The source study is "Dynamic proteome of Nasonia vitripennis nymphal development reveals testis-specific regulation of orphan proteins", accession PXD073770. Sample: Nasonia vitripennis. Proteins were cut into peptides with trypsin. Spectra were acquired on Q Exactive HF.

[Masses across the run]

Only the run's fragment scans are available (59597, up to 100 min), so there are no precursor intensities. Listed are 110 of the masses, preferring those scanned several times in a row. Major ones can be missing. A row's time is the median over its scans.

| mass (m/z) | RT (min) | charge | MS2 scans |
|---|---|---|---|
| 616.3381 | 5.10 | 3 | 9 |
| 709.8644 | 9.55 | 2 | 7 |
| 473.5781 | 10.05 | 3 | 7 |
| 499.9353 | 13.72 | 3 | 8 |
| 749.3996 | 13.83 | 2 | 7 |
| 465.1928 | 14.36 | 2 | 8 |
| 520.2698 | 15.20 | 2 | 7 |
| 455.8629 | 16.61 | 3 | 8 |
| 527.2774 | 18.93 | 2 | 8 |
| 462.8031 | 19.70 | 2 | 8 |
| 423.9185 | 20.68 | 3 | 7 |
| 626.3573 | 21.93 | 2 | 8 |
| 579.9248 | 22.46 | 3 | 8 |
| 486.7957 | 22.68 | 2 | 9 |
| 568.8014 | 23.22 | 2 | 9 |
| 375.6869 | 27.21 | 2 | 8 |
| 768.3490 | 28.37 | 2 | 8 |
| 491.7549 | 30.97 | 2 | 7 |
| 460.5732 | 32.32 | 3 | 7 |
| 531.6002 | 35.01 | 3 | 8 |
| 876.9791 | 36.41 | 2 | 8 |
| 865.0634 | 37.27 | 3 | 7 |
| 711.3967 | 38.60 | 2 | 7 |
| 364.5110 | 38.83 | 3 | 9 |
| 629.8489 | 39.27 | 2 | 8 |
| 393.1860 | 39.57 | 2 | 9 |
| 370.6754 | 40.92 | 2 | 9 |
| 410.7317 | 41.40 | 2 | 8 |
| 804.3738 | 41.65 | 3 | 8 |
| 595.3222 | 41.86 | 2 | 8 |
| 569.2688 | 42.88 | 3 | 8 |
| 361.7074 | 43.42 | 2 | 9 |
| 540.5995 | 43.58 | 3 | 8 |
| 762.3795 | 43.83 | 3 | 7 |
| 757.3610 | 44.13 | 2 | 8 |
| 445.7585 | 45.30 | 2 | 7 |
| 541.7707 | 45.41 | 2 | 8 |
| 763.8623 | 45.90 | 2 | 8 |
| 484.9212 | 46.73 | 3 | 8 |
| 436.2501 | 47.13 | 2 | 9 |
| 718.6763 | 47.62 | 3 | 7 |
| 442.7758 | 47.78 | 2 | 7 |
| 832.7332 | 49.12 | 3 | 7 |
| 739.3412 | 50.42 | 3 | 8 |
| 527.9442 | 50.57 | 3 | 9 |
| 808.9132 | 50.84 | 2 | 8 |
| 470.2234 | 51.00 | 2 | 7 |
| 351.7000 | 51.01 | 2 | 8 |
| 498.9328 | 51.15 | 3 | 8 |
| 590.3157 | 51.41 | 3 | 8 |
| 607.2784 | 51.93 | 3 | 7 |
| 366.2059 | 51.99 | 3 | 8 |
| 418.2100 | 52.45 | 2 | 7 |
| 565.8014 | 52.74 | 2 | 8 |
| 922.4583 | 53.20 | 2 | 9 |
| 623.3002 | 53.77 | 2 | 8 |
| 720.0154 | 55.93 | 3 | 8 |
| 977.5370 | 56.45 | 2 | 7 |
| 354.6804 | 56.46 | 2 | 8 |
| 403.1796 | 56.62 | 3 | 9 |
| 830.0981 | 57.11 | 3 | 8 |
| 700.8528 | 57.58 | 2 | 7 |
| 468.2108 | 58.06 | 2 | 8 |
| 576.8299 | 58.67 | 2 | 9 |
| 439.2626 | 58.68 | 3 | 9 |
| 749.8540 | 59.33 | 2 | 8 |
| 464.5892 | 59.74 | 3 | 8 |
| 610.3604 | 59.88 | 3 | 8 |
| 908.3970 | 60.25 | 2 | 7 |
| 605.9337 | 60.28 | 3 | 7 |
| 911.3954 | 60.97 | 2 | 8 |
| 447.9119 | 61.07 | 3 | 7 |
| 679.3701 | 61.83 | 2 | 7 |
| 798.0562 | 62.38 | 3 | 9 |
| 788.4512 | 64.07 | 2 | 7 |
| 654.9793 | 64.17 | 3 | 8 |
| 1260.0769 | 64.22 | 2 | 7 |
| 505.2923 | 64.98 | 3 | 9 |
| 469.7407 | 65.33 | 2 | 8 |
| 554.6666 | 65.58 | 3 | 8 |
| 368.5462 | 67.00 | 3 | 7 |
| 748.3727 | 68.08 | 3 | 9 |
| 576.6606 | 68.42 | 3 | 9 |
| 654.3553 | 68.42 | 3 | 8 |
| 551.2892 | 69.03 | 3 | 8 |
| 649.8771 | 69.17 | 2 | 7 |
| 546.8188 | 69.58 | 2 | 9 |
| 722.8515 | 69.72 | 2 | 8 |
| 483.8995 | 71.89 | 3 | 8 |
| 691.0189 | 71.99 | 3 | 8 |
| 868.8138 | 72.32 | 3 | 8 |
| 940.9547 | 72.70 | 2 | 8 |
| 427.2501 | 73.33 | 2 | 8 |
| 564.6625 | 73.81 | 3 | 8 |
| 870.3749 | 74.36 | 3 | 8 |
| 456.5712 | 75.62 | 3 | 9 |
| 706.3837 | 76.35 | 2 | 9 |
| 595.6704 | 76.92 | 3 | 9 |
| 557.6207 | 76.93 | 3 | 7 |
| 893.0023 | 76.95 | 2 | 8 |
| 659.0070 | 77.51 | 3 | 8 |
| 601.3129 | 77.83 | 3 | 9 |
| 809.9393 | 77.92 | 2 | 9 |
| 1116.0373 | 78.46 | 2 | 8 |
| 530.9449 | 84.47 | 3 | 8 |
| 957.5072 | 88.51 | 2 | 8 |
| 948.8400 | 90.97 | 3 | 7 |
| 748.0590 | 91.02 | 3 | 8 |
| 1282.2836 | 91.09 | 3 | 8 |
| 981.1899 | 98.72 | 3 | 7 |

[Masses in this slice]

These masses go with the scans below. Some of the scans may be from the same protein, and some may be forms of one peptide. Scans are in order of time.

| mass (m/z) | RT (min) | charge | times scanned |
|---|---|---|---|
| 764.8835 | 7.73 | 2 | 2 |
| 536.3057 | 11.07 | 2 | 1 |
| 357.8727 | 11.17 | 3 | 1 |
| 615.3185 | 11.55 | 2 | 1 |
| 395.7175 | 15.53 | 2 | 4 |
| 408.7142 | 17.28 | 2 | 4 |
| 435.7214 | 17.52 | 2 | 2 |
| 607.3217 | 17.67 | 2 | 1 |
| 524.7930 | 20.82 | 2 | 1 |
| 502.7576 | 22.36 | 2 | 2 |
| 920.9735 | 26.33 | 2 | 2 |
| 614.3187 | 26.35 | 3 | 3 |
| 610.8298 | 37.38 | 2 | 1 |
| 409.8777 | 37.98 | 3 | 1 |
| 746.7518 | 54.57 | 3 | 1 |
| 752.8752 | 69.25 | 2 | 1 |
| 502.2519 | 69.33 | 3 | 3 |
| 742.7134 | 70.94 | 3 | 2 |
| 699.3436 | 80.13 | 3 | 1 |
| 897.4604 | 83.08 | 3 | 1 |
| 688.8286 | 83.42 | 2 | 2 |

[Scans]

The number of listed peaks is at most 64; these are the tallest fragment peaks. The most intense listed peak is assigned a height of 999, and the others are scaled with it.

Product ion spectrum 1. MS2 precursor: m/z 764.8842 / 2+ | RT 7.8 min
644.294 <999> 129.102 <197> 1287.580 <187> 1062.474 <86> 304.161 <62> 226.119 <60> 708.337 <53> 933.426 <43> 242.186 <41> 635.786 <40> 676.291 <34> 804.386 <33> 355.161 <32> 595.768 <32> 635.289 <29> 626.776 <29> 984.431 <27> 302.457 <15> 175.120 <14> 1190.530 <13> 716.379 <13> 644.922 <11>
Best candidate: LKPQEEKNEEER
Certainty: 99%
Source protein: AAA+ ATPase domain-containing protein (A0A7M7LJG5)
Peak identities: 175.120 y1, 226.119 internal PQ, 242.186 b2, 304.161 y2, 355.161 internal PQE, 595.768 y9++, 635.289 y10-H2O++, 635.786 y10-NH3++, 644.294 y10++, 676.291 y5, 708.337 y11++, 804.386 y6, 933.426 y7, 1062.474 y8, 1190.530 y9, 1287.580 y10

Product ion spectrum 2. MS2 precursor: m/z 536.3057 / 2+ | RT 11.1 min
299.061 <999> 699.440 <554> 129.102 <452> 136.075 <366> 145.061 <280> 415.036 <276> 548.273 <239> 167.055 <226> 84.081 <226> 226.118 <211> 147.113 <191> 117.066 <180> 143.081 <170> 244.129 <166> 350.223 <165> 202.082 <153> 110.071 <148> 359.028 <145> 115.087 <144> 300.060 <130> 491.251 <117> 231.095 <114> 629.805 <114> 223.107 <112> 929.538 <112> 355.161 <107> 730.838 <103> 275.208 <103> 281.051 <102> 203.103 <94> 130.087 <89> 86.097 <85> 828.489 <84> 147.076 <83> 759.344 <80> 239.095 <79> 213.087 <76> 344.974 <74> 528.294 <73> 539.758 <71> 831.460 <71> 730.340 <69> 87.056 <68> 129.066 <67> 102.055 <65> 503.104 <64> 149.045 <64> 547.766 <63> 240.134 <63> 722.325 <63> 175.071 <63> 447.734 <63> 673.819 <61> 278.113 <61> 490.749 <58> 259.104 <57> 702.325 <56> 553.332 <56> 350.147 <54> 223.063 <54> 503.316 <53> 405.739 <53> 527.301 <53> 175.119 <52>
Best candidate: AATEPVVEKK
Certainty: 99%
Source protein: Triadin (A0A7M7QSD6)
Peak identities: 84.081 immonium K-NH3, 102.055 immonium E, 115.087 a2, 129.102 y1-H2O, 130.087 y1-NH3, 143.081 b2, 147.113 y1, 226.118 b3-H2O, 244.129 b3, 275.208 y2, 350.223 y6++, 355.161 b4-H2O, 405.739 y7-H2O++, 503.316 y4, 527.301 parent-H2O++, 553.332 internal PVVEK, 699.440 y6, 828.489 y7, 929.538 y8

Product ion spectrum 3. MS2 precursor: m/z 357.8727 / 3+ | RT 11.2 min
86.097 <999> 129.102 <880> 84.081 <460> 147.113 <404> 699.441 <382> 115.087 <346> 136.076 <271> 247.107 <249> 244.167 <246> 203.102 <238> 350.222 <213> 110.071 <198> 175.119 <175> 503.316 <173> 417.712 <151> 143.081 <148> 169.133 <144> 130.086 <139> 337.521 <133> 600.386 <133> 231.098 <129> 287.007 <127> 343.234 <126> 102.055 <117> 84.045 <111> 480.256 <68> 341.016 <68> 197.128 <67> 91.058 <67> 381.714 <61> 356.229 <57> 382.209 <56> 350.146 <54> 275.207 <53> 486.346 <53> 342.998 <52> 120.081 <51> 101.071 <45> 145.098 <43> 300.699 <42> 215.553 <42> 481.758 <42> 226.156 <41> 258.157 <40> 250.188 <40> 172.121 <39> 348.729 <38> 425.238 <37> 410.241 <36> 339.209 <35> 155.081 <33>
The same neutral mass as scan 2, at another charge and at about the same time. Recurring here: that scan's b2, y1, y2, y4, y6 and y6++.
Best candidate: AATEPVVEKK
Certainty: 99%
Source protein: Triadin (A0A7M7QSD6)
Peak identities: 84.045 immonium E-H2O, 84.081 immonium K-NH3, 102.055 immonium E, 115.087 a2, 129.102 y1-H2O, 130.086 y1-NH3, 143.081 b2, 147.113 y1, 275.207 y2, 350.222 y6++, 425.238 internal EPVV, 503.316 y4, 699.441 y6

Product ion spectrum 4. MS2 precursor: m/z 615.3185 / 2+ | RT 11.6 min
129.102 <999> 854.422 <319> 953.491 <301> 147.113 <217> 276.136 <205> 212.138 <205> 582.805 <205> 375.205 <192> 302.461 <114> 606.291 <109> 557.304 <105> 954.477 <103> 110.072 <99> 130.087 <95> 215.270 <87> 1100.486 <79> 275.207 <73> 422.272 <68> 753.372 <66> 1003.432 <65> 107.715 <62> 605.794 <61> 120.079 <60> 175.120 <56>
Best candidate: M[+15.9949]KVTSEDFKK isolated at M+1
Certainty: 99%
Source protein: AAA+ ATPase domain-containing protein (A0A7M7LJG5)
Peak identities: 120.079 immonium F, 129.102 y1-H2O, 130.087 y1-NH3, 147.113 y1, 212.138 b2-CH4SO, 275.207 y2, 276.136 b2, 375.205 b3, 422.272 y3, 753.372 y6, 854.422 y7, 953.491 y8

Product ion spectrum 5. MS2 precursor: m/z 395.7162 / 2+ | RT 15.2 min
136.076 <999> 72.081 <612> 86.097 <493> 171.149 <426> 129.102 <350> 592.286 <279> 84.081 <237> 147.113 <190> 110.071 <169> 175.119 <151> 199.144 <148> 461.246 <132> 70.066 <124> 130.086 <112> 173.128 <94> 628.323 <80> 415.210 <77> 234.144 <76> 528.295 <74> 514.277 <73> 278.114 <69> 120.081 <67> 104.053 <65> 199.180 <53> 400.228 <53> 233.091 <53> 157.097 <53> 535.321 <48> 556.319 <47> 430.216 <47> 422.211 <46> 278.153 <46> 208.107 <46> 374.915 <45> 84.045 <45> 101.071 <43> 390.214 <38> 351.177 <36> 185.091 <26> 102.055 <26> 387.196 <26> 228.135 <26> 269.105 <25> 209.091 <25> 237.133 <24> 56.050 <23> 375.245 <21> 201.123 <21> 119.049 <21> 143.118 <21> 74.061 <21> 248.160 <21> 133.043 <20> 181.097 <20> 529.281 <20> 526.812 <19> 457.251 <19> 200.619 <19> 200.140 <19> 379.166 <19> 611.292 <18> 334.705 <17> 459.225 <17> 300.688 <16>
Best candidate: VVMATNR
Certainty: 90%
Source protein: AAA+ ATPase domain-containing protein (A0A7M7LJG5)
Peak identities: 72.081 immonium V, 74.061 immonium T, 104.053 immonium M, 171.149 a2, 175.119 y1, 199.144 b2, 390.214 y3, 461.246 y4, 592.286 y5

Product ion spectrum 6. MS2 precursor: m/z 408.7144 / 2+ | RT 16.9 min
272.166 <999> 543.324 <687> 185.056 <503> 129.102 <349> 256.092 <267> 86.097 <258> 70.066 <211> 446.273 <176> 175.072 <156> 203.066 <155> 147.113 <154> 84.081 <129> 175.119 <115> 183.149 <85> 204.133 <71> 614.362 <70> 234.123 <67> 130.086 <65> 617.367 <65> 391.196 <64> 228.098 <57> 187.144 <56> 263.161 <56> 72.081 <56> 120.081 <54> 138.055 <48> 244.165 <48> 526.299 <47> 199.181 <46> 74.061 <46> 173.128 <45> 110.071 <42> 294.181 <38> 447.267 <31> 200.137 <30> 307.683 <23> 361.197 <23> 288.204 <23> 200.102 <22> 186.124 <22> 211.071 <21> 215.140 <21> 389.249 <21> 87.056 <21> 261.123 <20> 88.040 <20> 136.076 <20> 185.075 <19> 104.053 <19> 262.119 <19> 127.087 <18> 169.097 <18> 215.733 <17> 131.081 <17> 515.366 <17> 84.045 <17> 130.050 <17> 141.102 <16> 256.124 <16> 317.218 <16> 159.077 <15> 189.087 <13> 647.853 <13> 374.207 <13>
Best candidate: DSAPGTIR
Certainty: 99%
Source protein: Nucleoside diphosphate kinase (A0A7M7GFR3)
Peak identities: 70.066 immonium P, 74.061 immonium T, 86.097 immonium L/I, 88.040 a1, 131.081 internal SA-CO, 141.102 internal AP-CO, 159.077 internal SA, 169.097 internal AP, 175.072 a2, 175.119 y1, 185.056 b2-H2O, 187.144 internal TI-CO, 203.066 b2, 215.140 internal TI, 256.092 b3-H2O, 263.161 y5-H2O++, 272.166 y5++, 288.204 y2, 307.683 y6++, 389.249 y3, 446.273 y4, 526.299 y5-NH3, 543.324 y5, 614.362 y6

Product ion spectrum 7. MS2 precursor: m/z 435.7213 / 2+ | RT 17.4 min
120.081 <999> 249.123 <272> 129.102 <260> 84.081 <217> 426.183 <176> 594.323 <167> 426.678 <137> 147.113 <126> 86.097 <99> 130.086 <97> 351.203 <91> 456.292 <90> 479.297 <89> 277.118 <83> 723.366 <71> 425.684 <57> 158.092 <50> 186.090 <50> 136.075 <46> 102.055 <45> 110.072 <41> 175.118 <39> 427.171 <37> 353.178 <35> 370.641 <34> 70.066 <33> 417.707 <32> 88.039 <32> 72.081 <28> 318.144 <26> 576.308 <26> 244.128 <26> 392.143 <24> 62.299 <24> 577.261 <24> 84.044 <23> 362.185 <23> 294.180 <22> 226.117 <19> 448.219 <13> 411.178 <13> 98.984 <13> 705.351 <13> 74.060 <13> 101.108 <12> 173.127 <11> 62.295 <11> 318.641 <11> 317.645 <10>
Best candidate: FEDKGFK
Certainty: 99%
Source protein: Nucleoside diphosphate kinase (A0A7M7GFR3)
Peak identities: 84.044 immonium E-H2O, 84.081 immonium K-NH3, 88.039 immonium D, 101.108 immonium K, 102.055 immonium E, 120.081 immonium F, 129.102 y1-H2O, 130.086 y1-NH3, 147.113 y1, 244.128 internal DK, 249.123 a2, 277.118 b2, 294.180 y2, 351.203 y3, 353.178 y6-H2O++, 362.185 y6++, 392.143 b3, 448.219 internal DKGF, 479.297 y4, 576.308 y5-H2O, 577.261 b5, 594.323 y5, 705.351 y6-H2O, 723.366 y6

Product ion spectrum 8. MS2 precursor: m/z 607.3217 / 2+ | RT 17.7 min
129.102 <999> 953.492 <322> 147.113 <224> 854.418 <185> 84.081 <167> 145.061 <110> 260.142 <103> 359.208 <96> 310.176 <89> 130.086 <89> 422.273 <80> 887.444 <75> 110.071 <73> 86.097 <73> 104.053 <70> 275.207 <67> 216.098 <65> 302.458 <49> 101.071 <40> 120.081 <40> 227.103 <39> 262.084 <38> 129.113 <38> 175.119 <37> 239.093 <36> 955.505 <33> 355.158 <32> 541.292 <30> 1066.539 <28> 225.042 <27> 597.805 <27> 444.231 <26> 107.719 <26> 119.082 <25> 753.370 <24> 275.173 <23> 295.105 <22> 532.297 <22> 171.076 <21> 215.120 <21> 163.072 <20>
Best candidate: MKVTSEDFKK isolated at M+1
Certainty: 99%
Source protein: AAA+ ATPase domain-containing protein (A0A7M7LJG5)
Peak identities: 84.081 immonium K-NH3, 104.053 immonium M, 120.081 immonium F, 129.102 y1-H2O, 130.086 y1-NH3, 147.113 y1, 260.142 b2, 275.207 y2, 359.208 b3, 422.273 y3, 532.297 y9-H2O++, 541.292 y9++, 597.805 parent-H2O++, 753.370 y6, 854.418 y7, 953.492 y8, 1066.539 b9

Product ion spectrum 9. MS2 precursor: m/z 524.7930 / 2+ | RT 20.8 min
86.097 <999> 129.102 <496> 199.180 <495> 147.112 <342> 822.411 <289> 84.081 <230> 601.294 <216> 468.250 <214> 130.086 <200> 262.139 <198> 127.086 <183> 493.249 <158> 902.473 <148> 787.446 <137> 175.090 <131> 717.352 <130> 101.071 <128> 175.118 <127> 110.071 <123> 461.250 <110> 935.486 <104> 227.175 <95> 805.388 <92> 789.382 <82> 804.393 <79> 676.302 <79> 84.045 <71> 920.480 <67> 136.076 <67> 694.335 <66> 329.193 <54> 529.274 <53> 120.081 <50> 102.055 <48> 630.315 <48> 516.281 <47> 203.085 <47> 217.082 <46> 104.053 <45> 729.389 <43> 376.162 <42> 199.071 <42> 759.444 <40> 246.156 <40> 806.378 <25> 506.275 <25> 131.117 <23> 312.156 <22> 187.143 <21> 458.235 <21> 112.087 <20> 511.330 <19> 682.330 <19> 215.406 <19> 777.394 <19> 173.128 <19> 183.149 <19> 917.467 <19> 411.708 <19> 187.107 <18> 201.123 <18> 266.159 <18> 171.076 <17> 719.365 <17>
Best candidate: IIQRFEDK
Certainty: 95%
Source protein: Nucleoside diphosphate kinase (A0A7M7GFR3)
Peak identities: 84.045 immonium E-H2O, 84.081 immonium K-NH3, 86.097 immonium L/I, 101.071 immonium Q, 102.055 immonium E, 112.087 immonium R-NH3, 120.081 immonium F, 129.102 y1-H2O, 130.086 y1-NH3, 147.112 y1, 199.180 a2, 227.175 b2, 262.139 y2, 411.708 y6++, 468.250 y7++, 511.330 b4, 516.281 parent-NH3++, 787.446 b6, 804.393 y6-H2O, 805.388 y6-NH3, 822.411 y6, 902.473 b7, 935.486 y7

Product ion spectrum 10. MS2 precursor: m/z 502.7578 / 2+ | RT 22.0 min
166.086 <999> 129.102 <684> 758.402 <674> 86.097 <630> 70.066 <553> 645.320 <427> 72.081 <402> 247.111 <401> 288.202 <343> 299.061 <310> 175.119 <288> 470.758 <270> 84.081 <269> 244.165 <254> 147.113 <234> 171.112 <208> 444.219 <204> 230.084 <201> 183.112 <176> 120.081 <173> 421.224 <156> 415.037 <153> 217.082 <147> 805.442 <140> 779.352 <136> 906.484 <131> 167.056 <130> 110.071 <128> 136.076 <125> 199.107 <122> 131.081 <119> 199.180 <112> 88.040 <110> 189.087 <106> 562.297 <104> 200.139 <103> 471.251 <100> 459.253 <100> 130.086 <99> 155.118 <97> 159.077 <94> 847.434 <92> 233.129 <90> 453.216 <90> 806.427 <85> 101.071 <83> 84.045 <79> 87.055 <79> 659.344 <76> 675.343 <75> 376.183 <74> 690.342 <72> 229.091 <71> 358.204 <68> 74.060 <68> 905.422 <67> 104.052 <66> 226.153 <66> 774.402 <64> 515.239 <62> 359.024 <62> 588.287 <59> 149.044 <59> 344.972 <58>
Best candidate: VM[+15.9949]LGETNPK
Certainty: 99%
Source protein: Nucleoside diphosphate kinase (A0A7M7GFR3)
Peak identities: 70.066 immonium P, 72.081 immonium V, 74.060 immonium T, 84.045 immonium E-H2O, 84.081 immonium K-NH3, 86.097 immonium L/I, 87.055 immonium N, 104.052 immonium M, 129.102 y1-H2O, 130.086 y1-NH3, 147.113 y1, 183.112 b2-CH4SO, 226.153 y2-H2O, 244.165 y2, 247.111 b2, 358.204 y3, 421.224 y8-CH4SO++, 444.219 y8-H2O++, 453.216 y8++, 459.253 y4, 470.758 parent-CH4SO++, 588.287 y5, 645.320 y6, 758.402 y7, 905.422 y8

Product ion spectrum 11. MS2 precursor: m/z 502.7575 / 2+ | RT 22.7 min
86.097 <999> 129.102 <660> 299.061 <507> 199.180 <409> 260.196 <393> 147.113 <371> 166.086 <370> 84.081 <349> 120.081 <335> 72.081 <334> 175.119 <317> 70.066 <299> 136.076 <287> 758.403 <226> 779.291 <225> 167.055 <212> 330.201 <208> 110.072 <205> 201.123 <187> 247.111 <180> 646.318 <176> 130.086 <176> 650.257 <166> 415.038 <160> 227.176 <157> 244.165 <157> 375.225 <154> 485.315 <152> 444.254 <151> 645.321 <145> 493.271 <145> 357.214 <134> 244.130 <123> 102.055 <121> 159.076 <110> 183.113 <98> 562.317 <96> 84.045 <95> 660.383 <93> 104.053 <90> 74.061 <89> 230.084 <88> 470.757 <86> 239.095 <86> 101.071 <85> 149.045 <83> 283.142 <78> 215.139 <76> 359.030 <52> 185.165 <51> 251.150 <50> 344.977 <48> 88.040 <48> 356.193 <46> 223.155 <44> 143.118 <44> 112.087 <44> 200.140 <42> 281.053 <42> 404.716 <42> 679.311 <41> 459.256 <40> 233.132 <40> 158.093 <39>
Same precursor as scan 10. Recurring here: scan 10's b2, y1, y2, y4, y6 and y7.
Best candidate: VM[+15.9949]LGETNPK
Certainty: 99%
Source protein: Nucleoside diphosphate kinase (A0A7M7GFR3)
Peak identities: 70.066 immonium P, 72.081 immonium V, 74.061 immonium T, 84.045 immonium E-H2O, 84.081 immonium K-NH3, 86.097 immonium L/I, 102.055 immonium E, 104.053 immonium M, 129.102 y1-H2O, 130.086 y1-NH3, 147.113 y1, 183.113 b2-CH4SO, 244.165 y2, 247.111 b2, 459.256 y4, 470.757 parent-CH4SO++, 645.321 y6, 758.403 y7

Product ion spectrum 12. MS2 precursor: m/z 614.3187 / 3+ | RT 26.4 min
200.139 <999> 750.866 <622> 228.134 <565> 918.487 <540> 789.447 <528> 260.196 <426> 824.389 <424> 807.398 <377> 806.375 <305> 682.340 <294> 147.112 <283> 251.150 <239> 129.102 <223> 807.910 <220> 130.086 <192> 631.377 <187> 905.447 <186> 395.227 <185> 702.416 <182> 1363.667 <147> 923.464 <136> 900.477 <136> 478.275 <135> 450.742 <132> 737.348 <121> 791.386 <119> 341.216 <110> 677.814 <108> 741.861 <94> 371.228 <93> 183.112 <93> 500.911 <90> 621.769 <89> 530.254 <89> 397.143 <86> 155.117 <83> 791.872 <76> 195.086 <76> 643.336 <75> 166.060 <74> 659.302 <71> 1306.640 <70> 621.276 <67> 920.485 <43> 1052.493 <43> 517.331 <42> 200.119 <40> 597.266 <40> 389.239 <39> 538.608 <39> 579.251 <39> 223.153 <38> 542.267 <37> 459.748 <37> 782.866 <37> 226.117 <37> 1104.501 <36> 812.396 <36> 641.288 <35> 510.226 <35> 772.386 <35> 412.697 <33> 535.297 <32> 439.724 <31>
Best candidate: NIIHGSDSVESANKEIK
Certainty: 99%
Source protein: Nucleoside diphosphate kinase (A0A7M7GFR3)
Peak identities: 129.102 y1-H2O, 130.086 y1-NH3, 147.112 y1, 195.086 internal HG, 200.139 a2, 223.153 internal IH-CO, 228.134 b2, 251.150 internal IH, 260.196 y2, 341.216 b3, 371.228 y3-H2O, 389.239 y3, 395.227 y7++, 397.143 internal HGSD, 412.697 b8++, 450.742 y8-H2O++, 459.748 y8++, 478.275 b4, 500.911 y14+++, 517.331 y4, 535.297 b5, 538.608 y15+++, 597.266 b12-NH3++, 631.377 y5, 682.340 y13++, 702.416 y6, 737.348 b7, 741.861 y14-H2O++, 750.866 y14++, 782.866 b15-NH3++, 789.447 y7, 791.386 b15++, 806.375 b8-H2O, 807.398 y15++, 824.389 b8, 900.477 y8-H2O, 905.447 b9-H2O, 918.487 y8, 923.464 b9, 1052.493 b10, 1306.640 y12, 1363.667 y13

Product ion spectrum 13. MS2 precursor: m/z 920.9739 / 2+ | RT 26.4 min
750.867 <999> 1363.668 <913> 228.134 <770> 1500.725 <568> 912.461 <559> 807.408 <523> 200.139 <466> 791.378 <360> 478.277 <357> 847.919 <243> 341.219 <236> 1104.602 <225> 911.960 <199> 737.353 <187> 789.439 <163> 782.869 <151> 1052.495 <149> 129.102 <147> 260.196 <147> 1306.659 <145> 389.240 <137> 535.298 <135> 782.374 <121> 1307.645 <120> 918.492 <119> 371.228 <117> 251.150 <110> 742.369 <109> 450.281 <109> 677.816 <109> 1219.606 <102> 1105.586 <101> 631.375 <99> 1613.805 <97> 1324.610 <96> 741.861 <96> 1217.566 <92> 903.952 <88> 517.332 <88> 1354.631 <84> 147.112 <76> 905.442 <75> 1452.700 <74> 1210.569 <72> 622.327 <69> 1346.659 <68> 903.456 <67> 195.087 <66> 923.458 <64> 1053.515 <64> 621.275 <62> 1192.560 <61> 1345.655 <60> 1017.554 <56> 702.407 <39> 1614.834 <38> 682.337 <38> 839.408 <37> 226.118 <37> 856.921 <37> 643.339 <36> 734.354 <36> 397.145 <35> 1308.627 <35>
The same neutral mass as scan 12, in a different charge state and at about the same time. Shared peaks include that scan's y6, y7, y8, y12, y13, y13++, y14++ and y15++.
Best candidate: NIIHGSDSVESANKEIK
Certainty: 99%
Source protein: Nucleoside diphosphate kinase (A0A7M7GFR3)
Peak identities: 129.102 y1-H2O, 147.112 y1, 195.087 internal HG, 200.139 a2, 228.134 b2, 251.150 internal IH, 260.196 y2, 341.219 b3, 371.228 y3-H2O, 389.240 y3, 397.145 internal HGSD, 450.281 a4, 478.277 b4, 517.332 y4, 535.298 b5, 622.327 b6, 631.375 y5, 682.337 y13++, 702.407 y6, 737.353 b7, 741.861 y14-H2O++, 742.369 y14-H2O++ iso1, 750.867 y14++, 782.374 b15-H2O++, 782.869 b15-NH3++, 789.439 y7, 791.378 b15++, 807.408 y15++, 839.408 b16-NH3++, 847.919 b16++, 905.442 b9-H2O, 911.960 parent-H2O++, 912.461 parent-NH3++, 918.492 y8, 923.458 b9, 1017.554 y9, 1052.495 b10, 1192.560 b12-H2O, 1210.569 b12, 1219.606 y11, 1306.659 y12, 1324.610 b13, 1345.655 y13-H2O, 1346.659 y13-H2O iso1, 1363.668 y13, 1452.700 b14, 1500.725 y14, 1613.805 y15

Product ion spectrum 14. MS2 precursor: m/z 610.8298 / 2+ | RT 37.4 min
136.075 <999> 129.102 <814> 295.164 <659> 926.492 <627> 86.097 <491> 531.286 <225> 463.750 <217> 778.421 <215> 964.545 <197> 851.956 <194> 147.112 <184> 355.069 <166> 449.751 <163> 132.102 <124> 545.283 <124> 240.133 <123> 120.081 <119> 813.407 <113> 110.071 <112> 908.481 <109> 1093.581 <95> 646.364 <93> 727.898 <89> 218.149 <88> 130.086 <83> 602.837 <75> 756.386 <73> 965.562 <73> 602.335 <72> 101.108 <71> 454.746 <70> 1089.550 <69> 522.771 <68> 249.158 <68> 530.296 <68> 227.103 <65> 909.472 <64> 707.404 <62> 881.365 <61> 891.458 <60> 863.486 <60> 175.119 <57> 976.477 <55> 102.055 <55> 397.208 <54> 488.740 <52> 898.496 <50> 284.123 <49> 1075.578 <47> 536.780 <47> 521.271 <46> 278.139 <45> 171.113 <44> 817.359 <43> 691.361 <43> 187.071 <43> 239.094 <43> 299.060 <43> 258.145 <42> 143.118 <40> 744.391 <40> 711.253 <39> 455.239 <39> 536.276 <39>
Best candidate: KKEGSPEGLYL
Certainty: 98%
Source protein: AAA+ ATPase domain-containing protein (A0A7M7LJG5)
Peak identities: 86.097 immonium L/I, 101.108 a1, 102.055 immonium E, 132.102 y1, 136.075 immonium Y, 143.118 internal GL-CO, 171.113 internal GL, 187.071 internal EG, 227.103 internal PE, 284.123 internal PEG, 295.164 y2, 397.208 internal PEGL, 454.746 b9-H2O++, 455.239 b9-NH3++, 463.750 b9++, 530.296 b5, 536.276 b10-H2O++, 536.780 b10-H2O++ iso1, 545.283 b10++, 691.361 y6, 756.386 b7, 813.407 b8, 898.496 a9, 908.481 b9-H2O, 909.472 b9-NH3, 926.492 b9, 1089.550 b10
Apparently also in the isolation window: KETGVTQFLAK/2 at m/z 611.35, with 147.112 y1, 218.149 y2, 258.145 b2, 707.404 y6, 744.391 b7, 891.458 b8, 964.545 y9, 1075.578 b10, 1093.581 y10

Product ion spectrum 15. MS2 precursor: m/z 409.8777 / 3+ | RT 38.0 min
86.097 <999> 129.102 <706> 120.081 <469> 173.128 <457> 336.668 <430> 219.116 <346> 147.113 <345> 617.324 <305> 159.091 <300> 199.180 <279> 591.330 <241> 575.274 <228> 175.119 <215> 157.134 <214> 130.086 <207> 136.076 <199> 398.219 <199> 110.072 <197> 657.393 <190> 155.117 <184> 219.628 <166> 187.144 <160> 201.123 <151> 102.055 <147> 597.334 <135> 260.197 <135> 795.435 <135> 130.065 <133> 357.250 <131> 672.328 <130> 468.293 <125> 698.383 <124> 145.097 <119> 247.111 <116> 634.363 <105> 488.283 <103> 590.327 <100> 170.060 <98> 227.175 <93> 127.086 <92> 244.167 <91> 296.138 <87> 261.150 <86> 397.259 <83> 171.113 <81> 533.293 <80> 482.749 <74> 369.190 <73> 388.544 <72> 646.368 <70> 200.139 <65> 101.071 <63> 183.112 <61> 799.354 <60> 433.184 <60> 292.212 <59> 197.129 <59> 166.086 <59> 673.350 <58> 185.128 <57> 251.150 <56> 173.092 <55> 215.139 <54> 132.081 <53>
Best candidate: M[+15.9949]VWPTEAHLK
Certainty: 99%
Source protein: Nucleoside diphosphate kinase (A0A7M7GFR3)
Peak identities: 86.097 immonium L/I, 102.055 immonium E, 110.072 immonium H, 129.102 y1-H2O, 130.086 y1-NH3, 147.113 y1, 159.091 immonium W, 183.112 b2-CH4SO, 219.116 a2, 247.111 b2, 260.197 y2, 369.190 b3-CH4SO, 388.544 parent-CH4SO+++, 397.259 y3, 398.219 y7++, 468.293 y4, 482.749 y8-NH3++, 597.334 y5, 698.383 y6, 795.435 y7

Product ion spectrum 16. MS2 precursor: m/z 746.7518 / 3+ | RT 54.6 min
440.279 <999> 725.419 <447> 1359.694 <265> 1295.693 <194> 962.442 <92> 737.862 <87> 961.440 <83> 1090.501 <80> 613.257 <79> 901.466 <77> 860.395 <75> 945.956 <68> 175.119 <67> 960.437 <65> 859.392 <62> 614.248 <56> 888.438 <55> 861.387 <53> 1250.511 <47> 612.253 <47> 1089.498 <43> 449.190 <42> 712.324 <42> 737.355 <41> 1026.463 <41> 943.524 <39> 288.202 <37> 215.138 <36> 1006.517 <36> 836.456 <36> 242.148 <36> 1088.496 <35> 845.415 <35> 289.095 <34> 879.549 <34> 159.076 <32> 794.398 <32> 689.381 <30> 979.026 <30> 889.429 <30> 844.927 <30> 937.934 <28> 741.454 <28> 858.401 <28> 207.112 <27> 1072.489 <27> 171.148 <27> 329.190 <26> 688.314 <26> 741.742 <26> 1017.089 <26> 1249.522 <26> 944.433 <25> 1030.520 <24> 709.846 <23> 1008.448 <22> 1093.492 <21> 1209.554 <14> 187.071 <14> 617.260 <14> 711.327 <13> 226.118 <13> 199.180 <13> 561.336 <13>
Best candidate: VVM[+15.9949]ATNRIETLDPALIRPGR
Certainty: 60%
Source protein: AAA+ ATPase domain-containing protein (A0A7M7LJG5), if the peptide is right
Peak identities: 171.148 a2, 175.119 y1, 329.190 y3, 440.279 y8++, 725.419 parent-CH4SO+++, 879.549 y8, 1030.520 b9, 1295.693 b12-CH4SO, 1359.694 b12

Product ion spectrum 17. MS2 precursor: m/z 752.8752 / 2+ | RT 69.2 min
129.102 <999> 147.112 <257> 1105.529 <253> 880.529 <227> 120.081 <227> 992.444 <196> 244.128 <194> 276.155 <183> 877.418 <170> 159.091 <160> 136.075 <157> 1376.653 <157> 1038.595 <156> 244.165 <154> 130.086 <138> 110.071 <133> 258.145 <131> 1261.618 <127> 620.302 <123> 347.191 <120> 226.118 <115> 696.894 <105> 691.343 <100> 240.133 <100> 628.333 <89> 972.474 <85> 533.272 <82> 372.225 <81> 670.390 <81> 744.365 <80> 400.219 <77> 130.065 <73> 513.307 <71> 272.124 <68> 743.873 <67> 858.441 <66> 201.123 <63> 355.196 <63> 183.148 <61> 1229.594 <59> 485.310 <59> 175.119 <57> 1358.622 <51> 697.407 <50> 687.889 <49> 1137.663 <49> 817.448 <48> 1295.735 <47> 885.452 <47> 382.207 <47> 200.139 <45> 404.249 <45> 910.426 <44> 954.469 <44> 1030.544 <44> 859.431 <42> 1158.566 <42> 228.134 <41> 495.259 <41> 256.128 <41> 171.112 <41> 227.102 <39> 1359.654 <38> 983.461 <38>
Best candidate: KDGVIDWASWAEK
Certainty: 99%
Source protein: Nucleoside diphosphate kinase (A0A7M7GFR3)
Peak identities: 129.102 y1-H2O, 130.086 y1-NH3, 147.112 y1, 159.091 immonium W, 226.118 b2-H2O, 227.102 b2-NH3, 244.128 b2, 258.145 y2-H2O, 272.124 internal DGV, 276.155 y2, 347.191 y3, 372.225 a4, 382.207 b4-H2O, 400.219 b4, 485.310 a5, 513.307 b5, 533.272 y4, 620.302 y5, 628.333 b6, 691.343 y6, 743.873 parent-H2O++, 744.365 parent-NH3++, 877.418 y7, 885.452 b8, 954.469 b9-H2O, 972.474 b9, 992.444 y8, 1105.529 y9, 1158.566 b10, 1229.594 b11, 1261.618 y11, 1358.622 b12, 1376.653 y12

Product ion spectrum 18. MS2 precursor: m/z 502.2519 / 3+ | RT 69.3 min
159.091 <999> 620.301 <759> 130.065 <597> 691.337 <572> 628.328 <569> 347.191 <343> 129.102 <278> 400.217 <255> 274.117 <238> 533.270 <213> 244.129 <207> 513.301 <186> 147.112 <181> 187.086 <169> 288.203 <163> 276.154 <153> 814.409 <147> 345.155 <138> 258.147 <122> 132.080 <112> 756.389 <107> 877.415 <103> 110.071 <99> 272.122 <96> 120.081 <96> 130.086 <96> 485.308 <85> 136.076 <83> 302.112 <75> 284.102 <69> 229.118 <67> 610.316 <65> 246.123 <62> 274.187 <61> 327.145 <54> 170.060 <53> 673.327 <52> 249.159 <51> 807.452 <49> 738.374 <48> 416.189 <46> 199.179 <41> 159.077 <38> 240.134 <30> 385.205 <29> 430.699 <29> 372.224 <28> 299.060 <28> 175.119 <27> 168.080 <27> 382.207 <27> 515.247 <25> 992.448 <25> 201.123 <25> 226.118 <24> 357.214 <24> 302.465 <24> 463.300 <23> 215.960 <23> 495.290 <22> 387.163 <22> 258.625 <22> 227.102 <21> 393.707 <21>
The same neutral mass as scan 17, in a different charge state and at about the same time. The peaks in common include that scan's y1, y2, y3, y4, y5, y6, y7 and y8.
Best candidate: KDGVIDWASWAEK
Certainty: 99%
Source protein: Nucleoside diphosphate kinase (A0A7M7GFR3)
Peak identities: 129.102 y1-H2O, 130.086 y1-NH3, 147.112 y1, 159.077 internal AS, 159.091 immonium W, 201.123 internal ID-CO, 226.118 b2-H2O, 227.102 b2-NH3, 229.118 internal ID, 244.129 b2, 246.123 internal SW-CO, 258.147 y2-H2O, 258.625 y4-NH3++, 272.122 internal DGV, 274.117 internal SW, 276.154 y2, 302.112 internal DW, 327.145 internal WAS-H2O, 345.155 internal WAS, 347.191 y3, 372.224 a4, 382.207 b4-H2O, 385.205 internal DGVI, 387.163 internal WAE, 400.217 b4, 416.189 internal ASWA, 430.699 y7-NH3++, 485.308 a5, 495.290 b5-H2O, 513.301 b5, 533.270 y4, 610.316 b6-H2O, 620.301 y5, 628.328 b6, 673.327 y6-H2O, 691.337 y6, 814.409 b7, 877.415 y7, 992.448 y8

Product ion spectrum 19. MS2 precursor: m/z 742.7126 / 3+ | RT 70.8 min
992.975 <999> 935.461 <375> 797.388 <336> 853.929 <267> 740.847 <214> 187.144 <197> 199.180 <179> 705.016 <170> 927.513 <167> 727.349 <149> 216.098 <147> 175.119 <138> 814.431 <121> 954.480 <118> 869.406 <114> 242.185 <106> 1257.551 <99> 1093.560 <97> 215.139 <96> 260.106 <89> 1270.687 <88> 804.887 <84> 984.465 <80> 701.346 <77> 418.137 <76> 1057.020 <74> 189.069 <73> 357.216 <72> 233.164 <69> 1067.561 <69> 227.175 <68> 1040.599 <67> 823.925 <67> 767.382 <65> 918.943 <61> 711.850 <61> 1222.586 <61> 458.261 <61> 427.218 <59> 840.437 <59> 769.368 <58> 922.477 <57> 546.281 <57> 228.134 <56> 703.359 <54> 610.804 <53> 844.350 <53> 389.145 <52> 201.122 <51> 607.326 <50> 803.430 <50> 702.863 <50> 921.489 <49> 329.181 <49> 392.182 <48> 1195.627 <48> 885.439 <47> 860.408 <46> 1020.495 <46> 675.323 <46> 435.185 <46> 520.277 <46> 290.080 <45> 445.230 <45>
Best candidate: IKDYLLMEEEFIRNQER
Certainty: 99%
Source protein: AAA+ ATPase domain-containing protein (A0A7M7LJG5)
Peak identities: 175.119 y1, 199.180 internal LL-CO, 227.175 internal LL, 242.185 b2, 357.216 b3, 392.182 internal DYL, 520.277 b4, 546.281 y8++, 610.804 y9++, 675.323 y10++, 705.016 y16+++, 740.847 y11++, 797.388 y12++, 853.929 y13++, 935.461 y14++, 984.465 y15-NH3++, 992.975 y15++, 1057.020 y16++
Apparently also in the isolation window: C[+57.0215]EQLNISGNFFR/2 at m/z 742.85, with 290.080 b2, 418.137 b3, 727.349 y6, 840.437 y7, 954.480 y8, 1067.561 y9, 1195.627 y10

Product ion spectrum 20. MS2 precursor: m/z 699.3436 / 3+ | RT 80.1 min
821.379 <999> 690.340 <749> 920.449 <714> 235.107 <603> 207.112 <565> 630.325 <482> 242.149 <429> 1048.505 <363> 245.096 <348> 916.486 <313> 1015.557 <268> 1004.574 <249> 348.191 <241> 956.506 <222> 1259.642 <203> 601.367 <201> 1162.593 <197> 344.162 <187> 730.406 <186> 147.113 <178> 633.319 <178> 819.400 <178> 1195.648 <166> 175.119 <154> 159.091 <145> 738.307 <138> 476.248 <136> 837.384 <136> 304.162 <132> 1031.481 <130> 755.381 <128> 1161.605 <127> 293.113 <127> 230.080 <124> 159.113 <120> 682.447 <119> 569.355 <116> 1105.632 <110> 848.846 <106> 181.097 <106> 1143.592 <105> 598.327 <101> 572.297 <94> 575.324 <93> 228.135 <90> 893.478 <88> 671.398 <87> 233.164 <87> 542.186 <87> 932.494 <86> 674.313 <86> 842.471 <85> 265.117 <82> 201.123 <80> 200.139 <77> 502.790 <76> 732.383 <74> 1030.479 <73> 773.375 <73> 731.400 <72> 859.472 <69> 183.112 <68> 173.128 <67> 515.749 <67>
Best candidate: YM[+15.9949]SSGPVVPM[+15.9949]VWEGLNAVK
Certainty: 99%
Source protein: Nucleoside diphosphate kinase (A0A7M7GFR3)
Peak identities: 147.113 y1, 159.091 immonium W, 159.113 y3++, 344.162 internal VPM[+15.9949], 542.186 b5, 598.327 y11-CH4SO++, 601.367 y6, 630.325 y11++, 674.313 b7-CH4SO, 730.406 y7, 738.307 b7, 837.384 b8, 916.486 y8, 1015.557 y9, 1162.593 y10, 1195.648 y11-CH4SO, 1259.642 y11
Apparently also in the isolation window: SFLQVMGSLEER/2 at m/z 698.35, with 175.119 y1, 235.107 b2, 304.162 y2, 348.191 b3, 476.248 b4, 633.319 y5, 690.340 y6, 821.379 y7, 920.449 y8, 1048.505 y9

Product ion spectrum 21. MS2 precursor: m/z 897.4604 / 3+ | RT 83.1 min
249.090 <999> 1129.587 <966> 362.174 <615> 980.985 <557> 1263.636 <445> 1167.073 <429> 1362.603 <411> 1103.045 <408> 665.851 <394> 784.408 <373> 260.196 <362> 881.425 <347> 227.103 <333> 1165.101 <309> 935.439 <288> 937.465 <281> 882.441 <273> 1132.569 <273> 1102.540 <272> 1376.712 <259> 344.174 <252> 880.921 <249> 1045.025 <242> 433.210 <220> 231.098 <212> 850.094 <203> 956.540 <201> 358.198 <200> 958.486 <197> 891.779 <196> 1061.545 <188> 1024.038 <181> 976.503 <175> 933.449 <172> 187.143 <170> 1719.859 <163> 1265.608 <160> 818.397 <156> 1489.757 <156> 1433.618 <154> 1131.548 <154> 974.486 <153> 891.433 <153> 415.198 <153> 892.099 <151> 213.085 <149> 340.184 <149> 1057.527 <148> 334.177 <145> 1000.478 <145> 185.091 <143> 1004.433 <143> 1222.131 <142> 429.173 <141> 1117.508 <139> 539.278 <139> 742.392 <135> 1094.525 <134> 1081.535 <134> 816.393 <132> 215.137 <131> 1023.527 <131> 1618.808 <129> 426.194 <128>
Best candidate: M[+15.9949]TLAPDVNLTELIMAKDDLSGADIK
Certainty: 99%
Source protein: AAA+ ATPase domain-containing protein (A0A7M7LJG5)
Peak identities: 185.091 b2-CH4SO, 249.090 b2, 260.196 y2, 334.177 a3, 358.198 y3-NH3, 362.174 b3, 415.198 b4-H2O, 426.194 internal PDVN, 433.210 b4, 539.278 internal PDVNL, 891.779 parent-NH3+++, 933.449 y9, 1023.527 y19++, 1024.038 y19++ iso1, 1061.545 y10, 1129.587 y21++, 1132.569 y11, 1165.101 y22++, 1263.636 y12, 1376.712 y13, 1618.808 y15, 1719.859 y16

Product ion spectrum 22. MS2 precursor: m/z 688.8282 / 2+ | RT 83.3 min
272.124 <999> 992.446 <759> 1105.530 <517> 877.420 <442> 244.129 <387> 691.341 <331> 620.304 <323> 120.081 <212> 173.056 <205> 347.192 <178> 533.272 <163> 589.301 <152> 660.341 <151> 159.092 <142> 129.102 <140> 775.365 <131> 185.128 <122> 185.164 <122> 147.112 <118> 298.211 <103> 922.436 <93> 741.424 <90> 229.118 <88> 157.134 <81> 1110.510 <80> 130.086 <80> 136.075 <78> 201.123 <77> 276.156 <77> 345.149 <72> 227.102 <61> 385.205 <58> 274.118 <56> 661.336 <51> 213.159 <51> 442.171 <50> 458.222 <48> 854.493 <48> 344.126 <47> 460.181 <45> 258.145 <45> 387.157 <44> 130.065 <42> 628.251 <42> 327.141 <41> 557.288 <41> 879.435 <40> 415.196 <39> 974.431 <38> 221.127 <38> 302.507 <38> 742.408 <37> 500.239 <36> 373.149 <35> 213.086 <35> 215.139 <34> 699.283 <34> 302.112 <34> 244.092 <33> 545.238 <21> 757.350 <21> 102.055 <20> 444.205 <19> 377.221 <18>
Compared with scan 18, this peptide measures about 128.09 Da lighter. Shared peaks include scan 18's y1, y2, y3, y4, y5, y6, y7 and y8. Shifted by that mass: that scan's b4 to 272.124 (b3 here), b5 to 385.205 (b4 here), b6 to 500.239 (b5 here).
Best candidate: DGVIDWASWAEK
Certainty: 99%
Source protein: Nucleoside diphosphate kinase (A0A7M7GFR3)
Peak identities: 102.055 immonium E, 129.102 y1-H2O, 130.086 y1-NH3, 147.112 y1, 159.092 immonium W, 173.056 b2, 185.164 internal VI-CO, 201.123 internal ID-CO, 213.159 internal VI, 229.118 internal ID, 244.129 a3, 258.145 y2-H2O, 272.124 b3, 274.118 internal SW, 276.156 y2, 302.112 internal DW, 347.192 y3, 373.149 internal DWA, 385.205 b4, 415.196 internal IDW, 460.181 internal DWAS, 500.239 b5, 533.272 y4, 620.304 y5, 691.341 y6, 757.350 b7, 877.420 y7, 974.431 y8-H2O, 992.446 y8, 1105.530 y9
Apparently also in the isolation window: LALVTGGEIVSTFDAPDMVK/3 at m/z 688.36, with 185.128 b2, 298.211 b3, 377.221 y3, 589.301 y5, 660.341 y6, 775.365 y7, 854.493 b9, 922.436 y8, 1110.510 y10

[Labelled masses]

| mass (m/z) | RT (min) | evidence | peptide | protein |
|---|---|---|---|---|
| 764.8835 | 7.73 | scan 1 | LKPQEEKNEEER | AAA+ ATPase domain-containing protein (A0A7M7LJG5) |
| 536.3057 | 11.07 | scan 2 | AATEPVVEKK | Triadin (A0A7M7QSD6) |
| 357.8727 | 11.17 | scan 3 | AATEPVVEKK | Triadin (A0A7M7QSD6) |
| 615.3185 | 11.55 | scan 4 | M[+15.9949]KVTSEDFKK isolated at M+1 | AAA+ ATPase domain-containing protein (A0A7M7LJG5) |
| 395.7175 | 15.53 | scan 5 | VVMATNR | AAA+ ATPase domain-containing protein (A0A7M7LJG5) |
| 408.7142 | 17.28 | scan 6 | DSAPGTIR | Nucleoside diphosphate kinase (A0A7M7GFR3) |
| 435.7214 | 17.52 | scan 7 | FEDKGFK | Nucleoside diphosphate kinase (A0A7M7GFR3) |
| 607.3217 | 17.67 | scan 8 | MKVTSEDFKK isolated at M+1 | AAA+ ATPase domain-containing protein (A0A7M7LJG5) |
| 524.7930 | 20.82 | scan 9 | IIQRFEDK | Nucleoside diphosphate kinase (A0A7M7GFR3) |
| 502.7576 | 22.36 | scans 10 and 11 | VM[+15.9949]LGETNPK | Nucleoside diphosphate kinase (A0A7M7GFR3) |
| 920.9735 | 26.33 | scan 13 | NIIHGSDSVESANKEIK | Nucleoside diphosphate kinase (A0A7M7GFR3) |
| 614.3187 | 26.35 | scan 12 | NIIHGSDSVESANKEIK | Nucleoside diphosphate kinase (A0A7M7GFR3) |
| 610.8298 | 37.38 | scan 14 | KKEGSPEGLYL | AAA+ ATPase domain-containing protein (A0A7M7LJG5) |
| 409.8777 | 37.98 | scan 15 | M[+15.9949]VWPTEAHLK | Nucleoside diphosphate kinase (A0A7M7GFR3) |
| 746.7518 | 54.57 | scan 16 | VVM[+15.9949]ATNRIETLDPALIRPGR (uncertain) | AAA+ ATPase domain-containing protein (A0A7M7LJG5), if the peptide is right |
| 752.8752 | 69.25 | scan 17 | KDGVIDWASWAEK | Nucleoside diphosphate kinase (A0A7M7GFR3) |
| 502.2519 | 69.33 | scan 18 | KDGVIDWASWAEK | Nucleoside diphosphate kinase (A0A7M7GFR3) |
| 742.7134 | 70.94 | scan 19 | IKDYLLMEEEFIRNQER | AAA+ ATPase domain-containing protein (A0A7M7LJG5) |
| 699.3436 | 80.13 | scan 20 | YM[+15.9949]SSGPVVPM[+15.9949]VWEGLNAVK | Nucleoside diphosphate kinase (A0A7M7GFR3) |
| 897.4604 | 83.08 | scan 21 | M[+15.9949]TLAPDVNLTELIMAKDDLSGADIK | AAA+ ATPase domain-containing protein (A0A7M7LJG5) |
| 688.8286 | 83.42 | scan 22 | DGVIDWASWAEK | Nucleoside diphosphate kinase (A0A7M7GFR3) |

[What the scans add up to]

- Scans 1, 4, 5, 8, 14, 19 and 21: 6 peptides of AAA+ ATPase domain-containing protein (A0A7M7LJG5). These scans cover residues 68-96, 327-333, 372-396, 412-421 and 430-440 of its 440 residues. Scan 16 may belong here too.
- Scans 6, 7, 9, 10, 11, 12, 13, 15, 17, 18, 20 and 22: 9 peptides of Nucleoside diphosphate kinase (A0A7M7GFR3). These scans cover residues 105-115, 121-130, 148-166, 170-186, 196-212 and 222-234 of its 238 residues.